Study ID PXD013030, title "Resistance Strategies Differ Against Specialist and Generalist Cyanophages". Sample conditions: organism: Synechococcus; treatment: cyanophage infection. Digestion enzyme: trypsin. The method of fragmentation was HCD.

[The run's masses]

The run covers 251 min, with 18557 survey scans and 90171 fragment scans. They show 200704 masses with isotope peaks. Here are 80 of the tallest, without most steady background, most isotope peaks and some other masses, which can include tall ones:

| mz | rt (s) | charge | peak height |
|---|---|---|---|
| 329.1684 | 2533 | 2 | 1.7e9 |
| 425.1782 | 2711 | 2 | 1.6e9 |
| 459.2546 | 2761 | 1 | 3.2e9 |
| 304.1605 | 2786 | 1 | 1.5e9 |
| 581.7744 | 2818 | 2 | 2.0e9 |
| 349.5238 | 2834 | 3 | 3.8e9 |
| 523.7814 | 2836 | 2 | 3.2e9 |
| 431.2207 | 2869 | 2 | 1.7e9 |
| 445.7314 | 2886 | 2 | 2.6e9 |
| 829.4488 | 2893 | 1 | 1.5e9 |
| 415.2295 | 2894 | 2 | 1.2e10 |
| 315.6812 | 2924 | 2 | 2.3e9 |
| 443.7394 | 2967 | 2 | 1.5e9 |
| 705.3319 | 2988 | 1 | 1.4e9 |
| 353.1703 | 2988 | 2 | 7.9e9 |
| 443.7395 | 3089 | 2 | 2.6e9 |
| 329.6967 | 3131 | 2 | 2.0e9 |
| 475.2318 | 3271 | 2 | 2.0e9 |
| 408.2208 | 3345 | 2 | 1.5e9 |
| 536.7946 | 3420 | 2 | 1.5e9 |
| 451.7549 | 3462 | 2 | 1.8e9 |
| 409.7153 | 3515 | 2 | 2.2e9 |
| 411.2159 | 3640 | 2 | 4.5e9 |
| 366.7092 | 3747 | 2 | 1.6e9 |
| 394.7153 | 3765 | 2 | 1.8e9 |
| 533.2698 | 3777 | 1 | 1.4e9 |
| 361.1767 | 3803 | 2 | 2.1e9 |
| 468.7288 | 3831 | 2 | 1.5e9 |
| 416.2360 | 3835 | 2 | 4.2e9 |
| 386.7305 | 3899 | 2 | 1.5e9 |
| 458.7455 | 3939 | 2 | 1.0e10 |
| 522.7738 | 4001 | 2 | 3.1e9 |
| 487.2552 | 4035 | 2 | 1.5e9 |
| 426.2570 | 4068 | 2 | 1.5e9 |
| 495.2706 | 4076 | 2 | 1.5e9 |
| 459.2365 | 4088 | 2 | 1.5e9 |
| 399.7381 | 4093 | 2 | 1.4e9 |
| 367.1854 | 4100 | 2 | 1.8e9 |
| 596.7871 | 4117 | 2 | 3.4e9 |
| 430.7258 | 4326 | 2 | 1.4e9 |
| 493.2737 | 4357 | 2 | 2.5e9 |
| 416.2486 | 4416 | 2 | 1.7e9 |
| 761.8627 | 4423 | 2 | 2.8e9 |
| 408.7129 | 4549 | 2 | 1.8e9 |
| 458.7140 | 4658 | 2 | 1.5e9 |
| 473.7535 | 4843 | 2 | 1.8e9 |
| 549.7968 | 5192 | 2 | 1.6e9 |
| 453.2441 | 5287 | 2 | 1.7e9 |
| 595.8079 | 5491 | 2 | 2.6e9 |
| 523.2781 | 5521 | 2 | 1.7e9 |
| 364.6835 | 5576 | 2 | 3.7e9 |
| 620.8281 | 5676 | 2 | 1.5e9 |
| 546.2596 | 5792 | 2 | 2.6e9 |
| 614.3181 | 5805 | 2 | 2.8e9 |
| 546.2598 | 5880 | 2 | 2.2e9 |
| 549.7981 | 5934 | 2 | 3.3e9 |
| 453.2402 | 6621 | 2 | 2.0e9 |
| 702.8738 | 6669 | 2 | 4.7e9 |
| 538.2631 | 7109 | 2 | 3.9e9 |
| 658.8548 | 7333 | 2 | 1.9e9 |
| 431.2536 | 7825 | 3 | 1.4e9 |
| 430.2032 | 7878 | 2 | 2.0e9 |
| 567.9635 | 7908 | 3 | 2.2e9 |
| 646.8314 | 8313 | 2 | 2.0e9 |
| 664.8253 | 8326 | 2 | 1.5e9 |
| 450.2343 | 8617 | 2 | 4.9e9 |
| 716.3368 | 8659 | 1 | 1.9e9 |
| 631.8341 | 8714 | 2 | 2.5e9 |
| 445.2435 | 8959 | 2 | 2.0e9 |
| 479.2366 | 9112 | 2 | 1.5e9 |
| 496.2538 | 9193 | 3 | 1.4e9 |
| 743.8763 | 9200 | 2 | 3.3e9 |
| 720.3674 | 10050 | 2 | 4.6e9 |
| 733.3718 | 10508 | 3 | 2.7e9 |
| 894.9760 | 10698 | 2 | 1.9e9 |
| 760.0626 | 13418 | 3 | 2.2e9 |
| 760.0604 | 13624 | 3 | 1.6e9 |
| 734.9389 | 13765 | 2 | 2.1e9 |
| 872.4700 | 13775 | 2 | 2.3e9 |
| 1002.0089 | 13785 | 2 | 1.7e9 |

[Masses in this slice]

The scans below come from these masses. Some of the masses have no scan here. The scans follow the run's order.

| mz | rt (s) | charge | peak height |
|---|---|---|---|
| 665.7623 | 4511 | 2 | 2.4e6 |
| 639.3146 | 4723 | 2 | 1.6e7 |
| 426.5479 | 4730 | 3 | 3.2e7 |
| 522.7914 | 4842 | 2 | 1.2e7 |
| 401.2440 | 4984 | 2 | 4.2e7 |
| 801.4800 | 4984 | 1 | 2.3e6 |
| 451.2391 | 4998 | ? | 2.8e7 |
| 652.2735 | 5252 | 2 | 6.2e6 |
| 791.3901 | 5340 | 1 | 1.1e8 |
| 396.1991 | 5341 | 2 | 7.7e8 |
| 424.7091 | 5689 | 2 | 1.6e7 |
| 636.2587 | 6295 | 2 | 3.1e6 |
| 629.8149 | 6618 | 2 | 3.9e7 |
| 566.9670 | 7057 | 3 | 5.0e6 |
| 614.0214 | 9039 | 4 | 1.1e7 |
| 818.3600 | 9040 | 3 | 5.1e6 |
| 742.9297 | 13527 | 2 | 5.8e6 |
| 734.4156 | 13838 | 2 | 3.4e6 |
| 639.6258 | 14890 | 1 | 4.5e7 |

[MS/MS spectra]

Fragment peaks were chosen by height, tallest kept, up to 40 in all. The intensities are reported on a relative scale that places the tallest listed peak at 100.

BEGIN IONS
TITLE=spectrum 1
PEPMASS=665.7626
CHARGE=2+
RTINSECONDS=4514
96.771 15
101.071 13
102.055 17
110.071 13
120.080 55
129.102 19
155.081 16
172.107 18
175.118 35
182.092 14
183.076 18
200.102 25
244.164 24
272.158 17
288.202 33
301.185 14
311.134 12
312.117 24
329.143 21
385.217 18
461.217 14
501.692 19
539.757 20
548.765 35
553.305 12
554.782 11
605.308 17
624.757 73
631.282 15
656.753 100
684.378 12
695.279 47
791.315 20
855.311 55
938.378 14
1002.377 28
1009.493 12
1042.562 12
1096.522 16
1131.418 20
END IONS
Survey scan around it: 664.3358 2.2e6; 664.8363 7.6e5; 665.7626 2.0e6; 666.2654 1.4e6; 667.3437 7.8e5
Peaks accounted for:
| m/z | ion |
|---|---|
| 244.164 | y2 +PK |
| 301.185 | y3 +G |
| 461.217 | y4 +C[+57.0215] |
| 695.279 | y6 +SM[+15.9949] |
| 855.311 | y7 +C[+57.0215] |
| 1002.377 | y8 +F |
| 501.692 | y8++ |
| 1131.418 | y9 +E |
| 200.102 | b2 +QA |
| 329.143 | b3 +E |
| 129.102 | y1-H2O |
| 631.282 | y6-CH4SO |
| 791.315 | y7-CH4SO |
| 938.378 | y8-CH4SO |
| 182.092 | b2-H2O |
| 183.076 | b2-NH3 |
| 311.134 | b3-H2O |
| 312.117 | b3-NH3 |
| 101.071 | a1 |
| 172.107 | a2 |
| 656.753 | precursor-H2O++ |
| 155.081 | int. GP |
| 102.055 | immonium E |
| 120.080 | immonium F |
Best hit: QAEFC[+57.0215]SM[+15.9949]C[+57.0215]GPK [very strong]

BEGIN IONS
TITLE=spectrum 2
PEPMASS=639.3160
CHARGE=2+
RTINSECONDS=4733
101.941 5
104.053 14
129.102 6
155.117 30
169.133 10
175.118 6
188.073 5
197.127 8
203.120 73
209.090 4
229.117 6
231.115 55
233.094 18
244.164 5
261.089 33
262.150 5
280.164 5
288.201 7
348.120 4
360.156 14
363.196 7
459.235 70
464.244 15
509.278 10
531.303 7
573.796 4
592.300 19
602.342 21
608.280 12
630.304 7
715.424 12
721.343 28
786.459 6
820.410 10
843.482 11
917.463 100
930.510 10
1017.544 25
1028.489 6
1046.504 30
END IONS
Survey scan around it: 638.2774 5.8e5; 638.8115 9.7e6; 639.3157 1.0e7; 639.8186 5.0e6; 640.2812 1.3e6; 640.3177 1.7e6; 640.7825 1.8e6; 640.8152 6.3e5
Peaks accounted for:
| m/z | ion |
|---|---|
| 244.164 | y2 +PK |
| 531.303 | y4 +MR |
| 602.342 | y5 +A |
| 715.424 | y6 +I |
| 786.459 | y7 +A |
| 843.482 | y8 +G |
| 930.510 | y9 +S |
| 1017.544 | y10 +S |
| 509.278 | y10++ |
| 573.796 | y11++ +E |
| 261.089 | b2 +ME |
| 348.120 | b3 +S |
| 129.102 | y1-H2O |
| 233.094 | a2 |
| 104.053 | immonium M |
Best hit: MESSGAIAMRPK [very strong]

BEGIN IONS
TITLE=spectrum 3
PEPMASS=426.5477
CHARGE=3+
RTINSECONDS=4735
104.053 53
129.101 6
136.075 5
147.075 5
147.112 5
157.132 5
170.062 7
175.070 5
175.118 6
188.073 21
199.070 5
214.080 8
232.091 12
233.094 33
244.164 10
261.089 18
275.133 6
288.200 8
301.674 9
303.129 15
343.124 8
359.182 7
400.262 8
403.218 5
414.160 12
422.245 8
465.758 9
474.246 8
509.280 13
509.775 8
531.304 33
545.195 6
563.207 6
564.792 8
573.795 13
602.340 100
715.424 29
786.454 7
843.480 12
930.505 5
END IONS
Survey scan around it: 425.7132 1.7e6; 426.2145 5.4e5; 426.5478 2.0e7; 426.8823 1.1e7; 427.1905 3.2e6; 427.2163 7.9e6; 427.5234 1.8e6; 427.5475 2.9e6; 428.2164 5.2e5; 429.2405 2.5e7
The same neutral mass as scan 2, at another charge and at about the same time. Recurring here: that scan's y4, y5, y6, y7, y8, y9, y10++ and y11++.
Peaks accounted for:
| m/z | ion |
|---|---|
| 147.112 | y1 +K |
| 244.164 | y2 +P |
| 400.262 | y3 +R |
| 531.304 | y4 +M |
| 602.340 | y5 +A |
| 301.674 | y5++ |
| 715.424 | y6 +I |
| 786.454 | y7 +A |
| 843.480 | y8 +G |
| 422.245 | y8++ |
| 930.505 | y9 +S |
| 465.758 | y9++ |
| 509.280 | y10++ +S |
| 573.795 | y11++ +E |
| 261.089 | b2 +ME |
| 563.207 | b6 |
| 129.101 | y1-H2O |
| 564.792 | y11-H2O++ |
| 545.195 | b6-H2O |
| 233.094 | a2 |
| 147.075 | int. SS-CO |
| 175.070 | int. SS |
| 214.080 | int. SSG-H2O |
| 232.091 | int. SSG |
| 303.129 | int. SSGA |
| 359.182 | int. AMR |
| 104.053 | immonium M |
Best hit: MESSGAIAMRPK [very strong]

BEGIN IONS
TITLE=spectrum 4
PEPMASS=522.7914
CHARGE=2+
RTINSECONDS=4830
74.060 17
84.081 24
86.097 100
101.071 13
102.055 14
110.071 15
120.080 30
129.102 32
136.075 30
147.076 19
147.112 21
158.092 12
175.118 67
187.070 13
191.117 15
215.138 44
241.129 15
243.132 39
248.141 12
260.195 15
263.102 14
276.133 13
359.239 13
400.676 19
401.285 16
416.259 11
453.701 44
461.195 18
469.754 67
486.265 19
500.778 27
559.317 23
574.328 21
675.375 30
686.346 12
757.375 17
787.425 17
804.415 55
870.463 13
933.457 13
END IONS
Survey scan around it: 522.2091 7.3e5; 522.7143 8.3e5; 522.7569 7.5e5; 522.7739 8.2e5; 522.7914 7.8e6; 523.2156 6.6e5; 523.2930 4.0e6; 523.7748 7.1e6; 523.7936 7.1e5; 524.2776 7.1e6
Peaks accounted for:
| m/z | ion |
|---|---|
| 175.118 | y1 +R |
| 359.239 | y3 +AL |
| 559.317 | y5 +AE |
| 787.425 | y7 +LD |
| 486.265 | b4 |
| 686.346 | b6 +AE |
| 757.375 | b7 +A |
| 870.463 | b8 +L |
| 158.092 | y1-NH3 |
| 241.129 | b2-NH3 |
| 74.060 | a1 |
| 86.097 | immonium L/I |
| 102.055 | immonium E |
Best hit: TRLDAEALR [weak] or TRLDAEAIR [weak]
These differ only by I and L, which have the same mass.

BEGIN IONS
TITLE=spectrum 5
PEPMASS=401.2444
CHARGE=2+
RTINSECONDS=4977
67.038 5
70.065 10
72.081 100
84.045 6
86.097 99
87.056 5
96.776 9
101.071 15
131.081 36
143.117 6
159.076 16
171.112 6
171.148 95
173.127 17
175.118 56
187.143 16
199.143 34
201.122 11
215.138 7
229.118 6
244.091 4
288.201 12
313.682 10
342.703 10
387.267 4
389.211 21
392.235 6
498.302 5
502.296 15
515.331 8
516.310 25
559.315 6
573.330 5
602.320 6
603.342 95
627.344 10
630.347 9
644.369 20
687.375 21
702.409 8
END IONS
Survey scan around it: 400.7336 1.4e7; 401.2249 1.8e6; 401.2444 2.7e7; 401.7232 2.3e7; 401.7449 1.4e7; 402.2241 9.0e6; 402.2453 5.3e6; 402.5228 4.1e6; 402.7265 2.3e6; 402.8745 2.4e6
Peaks accounted for:
| m/z | ion |
|---|---|
| 175.118 | y1 +R |
| 389.211 | y3 +VD |
| 502.296 | y4 +I |
| 603.342 | y5 +T |
| 702.409 | y6 +V |
| 199.143 | b2 +VV |
| 342.703 | y6-H2O++ |
| 171.148 | a2 |
| 392.235 | precursor-H2O++ |
| 173.127 | int. VT-CO |
| 187.143 | int. TI-CO |
| 201.122 | int. VT |
| 215.138 | int. TI |
| 72.081 | immonium V |
| 86.097 | immonium L/I |
Best hit: VVTIVDR [very strong]

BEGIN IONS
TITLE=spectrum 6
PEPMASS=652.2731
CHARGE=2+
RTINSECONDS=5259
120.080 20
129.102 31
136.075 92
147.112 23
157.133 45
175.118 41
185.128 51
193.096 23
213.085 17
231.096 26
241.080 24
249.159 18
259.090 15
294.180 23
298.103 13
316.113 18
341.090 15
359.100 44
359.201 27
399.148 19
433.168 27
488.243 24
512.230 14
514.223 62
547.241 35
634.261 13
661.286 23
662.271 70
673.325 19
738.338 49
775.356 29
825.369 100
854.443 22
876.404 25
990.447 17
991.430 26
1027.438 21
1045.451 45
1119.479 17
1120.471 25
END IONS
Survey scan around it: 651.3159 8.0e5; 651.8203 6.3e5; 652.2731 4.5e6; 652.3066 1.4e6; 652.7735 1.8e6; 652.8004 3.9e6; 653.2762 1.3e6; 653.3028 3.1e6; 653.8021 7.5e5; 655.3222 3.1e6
Peaks accounted for: no assignments
Best hit: unidentified

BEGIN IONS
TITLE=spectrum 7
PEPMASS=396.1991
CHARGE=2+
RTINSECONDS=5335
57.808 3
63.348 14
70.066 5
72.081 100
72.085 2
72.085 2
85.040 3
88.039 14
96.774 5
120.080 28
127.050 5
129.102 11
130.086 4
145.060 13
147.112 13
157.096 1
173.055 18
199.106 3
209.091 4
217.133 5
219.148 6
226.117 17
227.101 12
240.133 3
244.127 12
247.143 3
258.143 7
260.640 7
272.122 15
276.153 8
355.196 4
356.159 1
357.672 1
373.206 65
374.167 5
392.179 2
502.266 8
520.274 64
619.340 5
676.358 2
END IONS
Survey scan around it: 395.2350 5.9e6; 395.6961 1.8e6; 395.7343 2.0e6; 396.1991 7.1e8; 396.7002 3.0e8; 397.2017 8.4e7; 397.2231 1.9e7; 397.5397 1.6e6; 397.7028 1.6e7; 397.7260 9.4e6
Peaks accounted for:
| m/z | ion |
|---|---|
| 147.112 | y1 +K |
| 276.153 | y2 +E |
| 373.206 | y3 +P |
| 520.274 | y4 +F |
| 260.640 | y4++ |
| 619.340 | y5 +V |
| 676.358 | y6 +G |
| 173.055 | b2 +DG |
| 272.122 | b3 +V |
| 129.102 | y1-H2O |
| 130.086 | y1-NH3 |
| 258.143 | y2-H2O |
| 355.196 | y3-H2O |
| 502.266 | y4-H2O |
| 88.039 | a1 |
| 145.060 | a2 |
| 244.127 | a3 |
| 157.096 | int. GV |
| 199.106 | int. PE-CO |
| 209.091 | int. PE-H2O |
| 219.148 | int. VF-CO |
| 227.101 | int. PE |
| 247.143 | int. VF |
| 356.159 | int. FPE-H2O |
| 374.167 | int. FPE |
| 70.066 | immonium P |
| 72.081 | immonium V |
| 120.080 | immonium F |
Best hit: DGVFPEK [very strong]

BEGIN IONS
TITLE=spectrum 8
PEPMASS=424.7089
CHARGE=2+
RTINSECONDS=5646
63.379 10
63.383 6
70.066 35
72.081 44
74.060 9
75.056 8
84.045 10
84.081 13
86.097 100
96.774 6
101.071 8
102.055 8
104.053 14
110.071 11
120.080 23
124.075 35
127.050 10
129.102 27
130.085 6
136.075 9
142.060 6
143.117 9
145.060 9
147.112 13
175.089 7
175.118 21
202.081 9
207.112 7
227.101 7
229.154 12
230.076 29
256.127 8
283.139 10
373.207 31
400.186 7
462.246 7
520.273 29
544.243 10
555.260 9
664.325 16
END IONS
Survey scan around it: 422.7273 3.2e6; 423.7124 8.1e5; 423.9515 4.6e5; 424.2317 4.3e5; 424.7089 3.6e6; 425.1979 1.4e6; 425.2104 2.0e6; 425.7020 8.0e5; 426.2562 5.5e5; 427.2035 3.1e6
Relative to scan 7, this peptide measures about 57.02 Da heavier. The peaks in common include that scan's y1, y3 and y4. Moved by the same mass: that scan's b2 to 230.076.
Peaks accounted for:
| m/z | ion |
|---|---|
| 147.112 | y1 +K |
| 373.207 | y3 +PE |
| 520.273 | y4 +F |
| 230.076 | b2 +[+57.0215]-DG |
| 129.102 | y1-H2O |
| 130.085 | y1-NH3 |
| 555.260 | b5-H2O |
| 145.060 | a1 |
| 202.081 | a2 |
| 70.066 | immonium P |
| 72.081 | immonium V |
| 84.045 | immonium E-H2O |
| 84.081 | immonium K-NH3 |
| 102.055 | immonium E |
| 120.080 | immonium F |
Best hit: [+57.0215]-DGVFPEK [weak]

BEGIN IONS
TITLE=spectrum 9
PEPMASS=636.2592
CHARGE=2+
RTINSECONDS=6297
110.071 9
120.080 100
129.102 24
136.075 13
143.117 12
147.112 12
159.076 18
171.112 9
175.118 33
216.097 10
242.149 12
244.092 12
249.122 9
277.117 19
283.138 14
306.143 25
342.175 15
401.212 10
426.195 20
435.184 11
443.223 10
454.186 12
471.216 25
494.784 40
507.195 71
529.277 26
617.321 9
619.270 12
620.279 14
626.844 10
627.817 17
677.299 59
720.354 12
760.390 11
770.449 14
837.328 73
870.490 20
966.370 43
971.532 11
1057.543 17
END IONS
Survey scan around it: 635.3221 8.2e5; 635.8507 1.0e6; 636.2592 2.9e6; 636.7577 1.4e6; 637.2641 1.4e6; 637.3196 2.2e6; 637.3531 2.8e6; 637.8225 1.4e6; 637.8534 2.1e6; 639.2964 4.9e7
Peaks accounted for:
| m/z | ion |
|---|---|
| 175.118 | y1 +R |
| 507.195 | y4 +GC[+57.0215]D |
| 620.279 | y5 +I |
| 677.299 | y6 +G |
| 837.328 | y7 +C[+57.0215] |
| 966.370 | y8 +E |
| 159.076 | b2 +TG |
| 306.143 | b3 +F |
| 435.184 | b4 +E |
| 143.117 | int. GI-CO |
| 171.112 | int. GI |
| 249.122 | int. FE-CO |
| 277.117 | int. FE |
| 120.080 | immonium F |
Best hit: TGFEC[+57.0215]GIGC[+57.0215]DR [very strong]

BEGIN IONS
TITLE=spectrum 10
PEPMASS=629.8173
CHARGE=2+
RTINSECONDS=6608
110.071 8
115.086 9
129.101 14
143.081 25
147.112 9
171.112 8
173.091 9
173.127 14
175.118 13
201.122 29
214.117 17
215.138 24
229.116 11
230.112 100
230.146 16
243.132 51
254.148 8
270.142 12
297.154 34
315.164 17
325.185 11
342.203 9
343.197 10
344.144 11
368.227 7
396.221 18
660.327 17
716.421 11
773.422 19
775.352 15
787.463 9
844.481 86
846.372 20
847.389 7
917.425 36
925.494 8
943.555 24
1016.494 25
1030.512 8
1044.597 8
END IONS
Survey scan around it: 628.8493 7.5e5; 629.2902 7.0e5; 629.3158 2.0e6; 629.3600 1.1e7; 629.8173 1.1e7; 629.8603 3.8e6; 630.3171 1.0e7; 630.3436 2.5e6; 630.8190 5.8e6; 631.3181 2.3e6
Peaks accounted for:
| m/z | ion |
|---|---|
| 175.118 | y1 +R |
| 773.422 | y7 |
| 229.116 | b2 +DL |
| 344.144 | b3 +D |
| 201.122 | a2 |
Best hit: DLDAATQAQLGR [weak]

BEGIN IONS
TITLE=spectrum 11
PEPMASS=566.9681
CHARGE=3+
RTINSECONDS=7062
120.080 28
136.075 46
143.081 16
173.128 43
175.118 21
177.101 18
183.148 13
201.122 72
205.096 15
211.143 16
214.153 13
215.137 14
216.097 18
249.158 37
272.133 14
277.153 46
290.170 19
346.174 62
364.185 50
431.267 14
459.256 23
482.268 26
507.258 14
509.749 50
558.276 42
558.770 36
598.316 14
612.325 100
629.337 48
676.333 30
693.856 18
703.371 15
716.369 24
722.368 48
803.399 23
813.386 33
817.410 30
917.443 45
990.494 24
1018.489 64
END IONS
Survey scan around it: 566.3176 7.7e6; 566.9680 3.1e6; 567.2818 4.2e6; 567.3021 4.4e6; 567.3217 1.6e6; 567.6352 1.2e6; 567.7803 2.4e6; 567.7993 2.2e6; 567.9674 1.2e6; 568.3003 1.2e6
Peaks accounted for:
| m/z | ion |
|---|---|
| 175.118 | y1 +R |
| 676.333 | y7 |
| 813.386 | y8 +H |
| 507.258 | y10++ +TV |
| 612.325 | y12++ +PL |
| 693.856 | y13++ +Y |
| 722.368 | y14++ +G |
| 143.081 | b2 +AA |
| 216.097 | int. GTG |
| 136.075 | immonium Y |
Best hit: AAIGYPLTVHGTGGQTR [very strong]

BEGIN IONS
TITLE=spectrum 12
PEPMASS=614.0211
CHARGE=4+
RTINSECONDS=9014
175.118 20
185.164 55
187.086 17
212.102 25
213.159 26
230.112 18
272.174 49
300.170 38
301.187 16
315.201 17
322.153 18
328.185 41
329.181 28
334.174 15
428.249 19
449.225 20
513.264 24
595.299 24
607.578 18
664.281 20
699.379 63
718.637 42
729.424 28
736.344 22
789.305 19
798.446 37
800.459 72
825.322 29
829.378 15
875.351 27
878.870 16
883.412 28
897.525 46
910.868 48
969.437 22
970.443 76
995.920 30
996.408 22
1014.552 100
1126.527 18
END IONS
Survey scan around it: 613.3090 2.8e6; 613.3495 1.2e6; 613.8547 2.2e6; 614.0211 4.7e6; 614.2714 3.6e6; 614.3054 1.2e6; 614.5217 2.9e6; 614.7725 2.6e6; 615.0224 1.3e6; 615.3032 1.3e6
Peaks accounted for:
| m/z | ion |
|---|---|
| 825.322 | y7 |
| 789.305 | y13++ |
| 875.351 | y15++ +TA |
| 910.868 | y16++ +A |
| 607.578 | y16+++ |
| 995.920 | y18++ +GI |
| 664.281 | y18+++ |
| 718.637 | y19+++ +Y |
| 300.170 | b2 +IW |
| 878.870 | y16-CH4SO++ |
| 272.174 | a2 |
| 334.174 | int. YGI |
Best hit: IWYGIATAHDFESHDGM[+15.9949]TEEK [strong]
Further peaks fit a co-eluting peptide: LVDVAQDVIVR/2 at m/z 613.86, with y1 175.118, b2 213.159, b3 328.185, y6 729.424, y7 800.459, y9 1014.552

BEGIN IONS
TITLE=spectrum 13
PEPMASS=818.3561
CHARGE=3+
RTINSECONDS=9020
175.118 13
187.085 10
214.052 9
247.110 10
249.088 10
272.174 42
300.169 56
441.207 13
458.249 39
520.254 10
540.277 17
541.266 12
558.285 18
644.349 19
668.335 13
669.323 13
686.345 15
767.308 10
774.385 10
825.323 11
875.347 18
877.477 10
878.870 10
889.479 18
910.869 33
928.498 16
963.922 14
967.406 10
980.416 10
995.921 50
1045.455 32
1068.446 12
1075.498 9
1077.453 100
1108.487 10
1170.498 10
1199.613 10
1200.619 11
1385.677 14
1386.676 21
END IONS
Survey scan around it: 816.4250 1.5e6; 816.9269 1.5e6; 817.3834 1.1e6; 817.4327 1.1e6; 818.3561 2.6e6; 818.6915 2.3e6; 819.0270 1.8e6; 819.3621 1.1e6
The same neutral mass as scan 12, at another charge and at about the same time. The peaks in common include scan 12's b2, y7, y15++, y16++ and y18++.
Peaks accounted for:
| m/z | ion |
|---|---|
| 825.323 | y7 |
| 875.347 | y15++ |
| 910.869 | y16++ +A |
| 967.406 | y17++ +I |
| 995.921 | y18++ +G |
| 1077.453 | y19++ +Y |
| 1170.498 | y20++ +W |
| 300.169 | b2 +IW |
| 520.254 | b4 +YG |
| 878.870 | y16-CH4SO++ |
| 963.922 | y18-CH4SO++ |
| 1045.455 | y19-CH4SO++ |
| 1068.446 | y19-H2O++ |
| 272.174 | a2 |
| 249.088 | int. M[+15.9949]T |
Best hit: IWYGIATAHDFESHDGM[+15.9949]TEEK [strong]

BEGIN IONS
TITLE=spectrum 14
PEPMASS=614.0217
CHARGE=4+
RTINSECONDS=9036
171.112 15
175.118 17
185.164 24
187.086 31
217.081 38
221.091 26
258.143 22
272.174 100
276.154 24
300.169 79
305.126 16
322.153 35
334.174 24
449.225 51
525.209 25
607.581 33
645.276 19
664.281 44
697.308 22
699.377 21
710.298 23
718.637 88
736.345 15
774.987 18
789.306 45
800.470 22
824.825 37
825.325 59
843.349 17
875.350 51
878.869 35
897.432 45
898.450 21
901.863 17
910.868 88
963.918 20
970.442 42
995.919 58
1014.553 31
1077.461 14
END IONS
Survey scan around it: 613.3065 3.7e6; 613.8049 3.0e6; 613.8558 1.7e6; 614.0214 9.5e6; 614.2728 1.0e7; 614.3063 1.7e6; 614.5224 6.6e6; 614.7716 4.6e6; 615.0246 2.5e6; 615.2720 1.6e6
Same precursor as scan 12 and at about the same time. The peaks in common include scan 12's y7, y13++, y15++, y16++, y16+++, y18++, y18+++ and y19+++.
Peaks accounted for:
| m/z | ion |
|---|---|
| 276.154 | y2 +EK |
| 710.298 | y6 |
| 825.325 | y7 +D |
| 525.209 | y9++ +SH |
| 789.306 | y13++ |
| 824.825 | y14++ +A |
| 875.350 | y15++ +T |
| 910.868 | y16++ +A |
| 607.581 | y16+++ |
| 645.276 | y17+++ +I |
| 995.919 | y18++ +G |
| 664.281 | y18+++ |
| 1077.461 | y19++ +Y |
| 718.637 | y19+++ |
| 300.169 | b2 +IW |
| 258.143 | y2-H2O |
| 843.349 | y15-CH4SO++ |
| 878.869 | y16-CH4SO++ |
| 901.863 | y16-H2O++ |
| 963.918 | y18-CH4SO++ |
| 272.174 | a2 |
| 171.112 | int. GI |
| 217.081 | int. ES |
| 221.091 | int. YG |
| 334.174 | int. YGI |
Best hit: IWYGIATAHDFESHDGM[+15.9949]TEEK [very strong]

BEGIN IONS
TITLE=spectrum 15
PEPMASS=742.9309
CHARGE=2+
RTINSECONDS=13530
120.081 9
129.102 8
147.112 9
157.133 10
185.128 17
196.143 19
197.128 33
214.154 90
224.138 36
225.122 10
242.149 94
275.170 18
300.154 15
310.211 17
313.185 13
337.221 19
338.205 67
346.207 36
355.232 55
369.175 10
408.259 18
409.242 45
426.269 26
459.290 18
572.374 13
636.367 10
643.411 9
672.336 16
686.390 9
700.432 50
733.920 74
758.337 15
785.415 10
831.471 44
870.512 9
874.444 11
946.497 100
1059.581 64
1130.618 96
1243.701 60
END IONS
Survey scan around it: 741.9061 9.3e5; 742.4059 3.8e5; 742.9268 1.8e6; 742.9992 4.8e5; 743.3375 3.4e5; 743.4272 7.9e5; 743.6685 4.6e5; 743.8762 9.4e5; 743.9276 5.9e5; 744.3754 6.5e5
Peaks accounted for:
| m/z | ion |
|---|---|
| 147.112 | y1 +K |
| 275.170 | y3 +GA |
| 346.207 | y4 +A |
| 459.290 | y5 +I |
| 572.374 | y6 +L |
| 643.411 | y7 +A |
| 700.432 | y8 +G |
| 831.471 | y9 +M |
| 946.497 | y10 +D |
| 1059.581 | y11 +L |
| 1130.618 | y12 +A |
| 1243.701 | y13 +I |
| 242.149 | b2 +QL |
| 355.232 | b3 +I |
| 426.269 | b4 +A |
| 785.415 | b7 +LDM |
| 129.102 | y1-H2O |
| 224.138 | b2-H2O |
| 225.122 | b2-NH3 |
| 337.221 | b3-H2O |
| 338.205 | b3-NH3 |
| 408.259 | b4-H2O |
| 409.242 | b4-NH3 |
| 636.367 | b6-H2O |
| 214.154 | a2 |
| 733.920 | precursor-H2O++ |
| 157.133 | int. IA-CO |
| 185.128 | int. IA |
| 300.154 | int. ALD |
| 313.185 | int. IAGA |
Best hit: QLIALDMGALIAGAK [strong]

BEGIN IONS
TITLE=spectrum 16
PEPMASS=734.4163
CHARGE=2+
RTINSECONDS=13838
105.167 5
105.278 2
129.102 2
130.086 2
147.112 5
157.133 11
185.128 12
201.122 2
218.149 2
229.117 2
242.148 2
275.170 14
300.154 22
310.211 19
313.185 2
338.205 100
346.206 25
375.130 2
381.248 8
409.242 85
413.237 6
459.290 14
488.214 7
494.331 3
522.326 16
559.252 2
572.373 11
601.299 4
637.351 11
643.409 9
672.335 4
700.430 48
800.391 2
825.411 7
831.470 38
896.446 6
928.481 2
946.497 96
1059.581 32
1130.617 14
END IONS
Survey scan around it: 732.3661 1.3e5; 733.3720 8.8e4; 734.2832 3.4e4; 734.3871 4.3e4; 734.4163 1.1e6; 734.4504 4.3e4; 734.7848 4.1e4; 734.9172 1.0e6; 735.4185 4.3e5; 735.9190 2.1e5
Relative to scan 15, this peptide measures about 17.03 Da lighter. The peaks in common include that scan's y5, y6, y7, y8, y9, y10, y11 and y12. Moved by the same mass: that scan's b3 to 338.205, b4 to 409.242.
Peaks accounted for:
| m/z | ion |
|---|---|
| 147.112 | y1 +K |
| 218.149 | y2 +A |
| 275.170 | y3 +G |
| 346.206 | y4 +A |
| 459.290 | y5 +I |
| 572.373 | y6 +L |
| 643.409 | y7 +A |
| 700.430 | y8 +G |
| 831.470 | y9 +M |
| 946.497 | y10 +D |
| 1059.581 | y11 +L |
| 1130.617 | y12 +A |
| 338.205 | b3 +[-17.0265]-QLI |
| 409.242 | b4 +A |
| 522.326 | b5 +L |
| 637.351 | b6 +D |
| 825.411 | b8 +MG |
| 896.446 | b9 +A |
| 129.102 | y1-H2O |
| 130.086 | y1-NH3 |
| 201.122 | y2-NH3 |
| 928.481 | y10-H2O |
| 310.211 | a3 |
| 381.248 | a4 |
| 494.331 | a5 |
| 157.133 | int. IA-CO |
| 185.128 | int. IA |
| 229.117 | int. LD |
| 242.148 | int. GAL |
| 300.154 | int. ALD |
| 313.185 | int. IAGA |
| 375.130 | int. DMGA |
| 413.237 | int. IALD |
Best hit: [-17.0265]-QLIALDMGALIAGAK [very strong]

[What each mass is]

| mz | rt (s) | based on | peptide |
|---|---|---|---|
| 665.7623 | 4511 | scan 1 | QAEFC[+57.0215]SM[+15.9949]C[+57.0215]GPK |
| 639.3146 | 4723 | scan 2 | MESSGAIAMRPK |
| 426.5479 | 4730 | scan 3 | MESSGAIAMRPK |
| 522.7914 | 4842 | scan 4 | TRLDAEALR (I or L uncertain) |
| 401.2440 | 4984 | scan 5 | VVTIVDR |
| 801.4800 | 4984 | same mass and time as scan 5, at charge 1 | VVTIVDR |
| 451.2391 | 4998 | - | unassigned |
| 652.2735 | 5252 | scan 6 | unassigned |
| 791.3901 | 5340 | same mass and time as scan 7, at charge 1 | DGVFPEK |
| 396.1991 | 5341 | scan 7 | DGVFPEK |
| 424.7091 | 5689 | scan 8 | [+57.0215]-DGVFPEK (uncertain) |
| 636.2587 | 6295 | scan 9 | TGFEC[+57.0215]GIGC[+57.0215]DR |
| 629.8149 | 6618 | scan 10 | DLDAATQAQLGR (uncertain) |
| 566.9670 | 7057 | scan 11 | AAIGYPLTVHGTGGQTR |
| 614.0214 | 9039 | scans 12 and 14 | IWYGIATAHDFESHDGM[+15.9949]TEEK |
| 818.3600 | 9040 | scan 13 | IWYGIATAHDFESHDGM[+15.9949]TEEK |
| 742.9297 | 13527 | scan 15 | QLIALDMGALIAGAK |
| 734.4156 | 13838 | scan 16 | [-17.0265]-QLIALDMGALIAGAK |
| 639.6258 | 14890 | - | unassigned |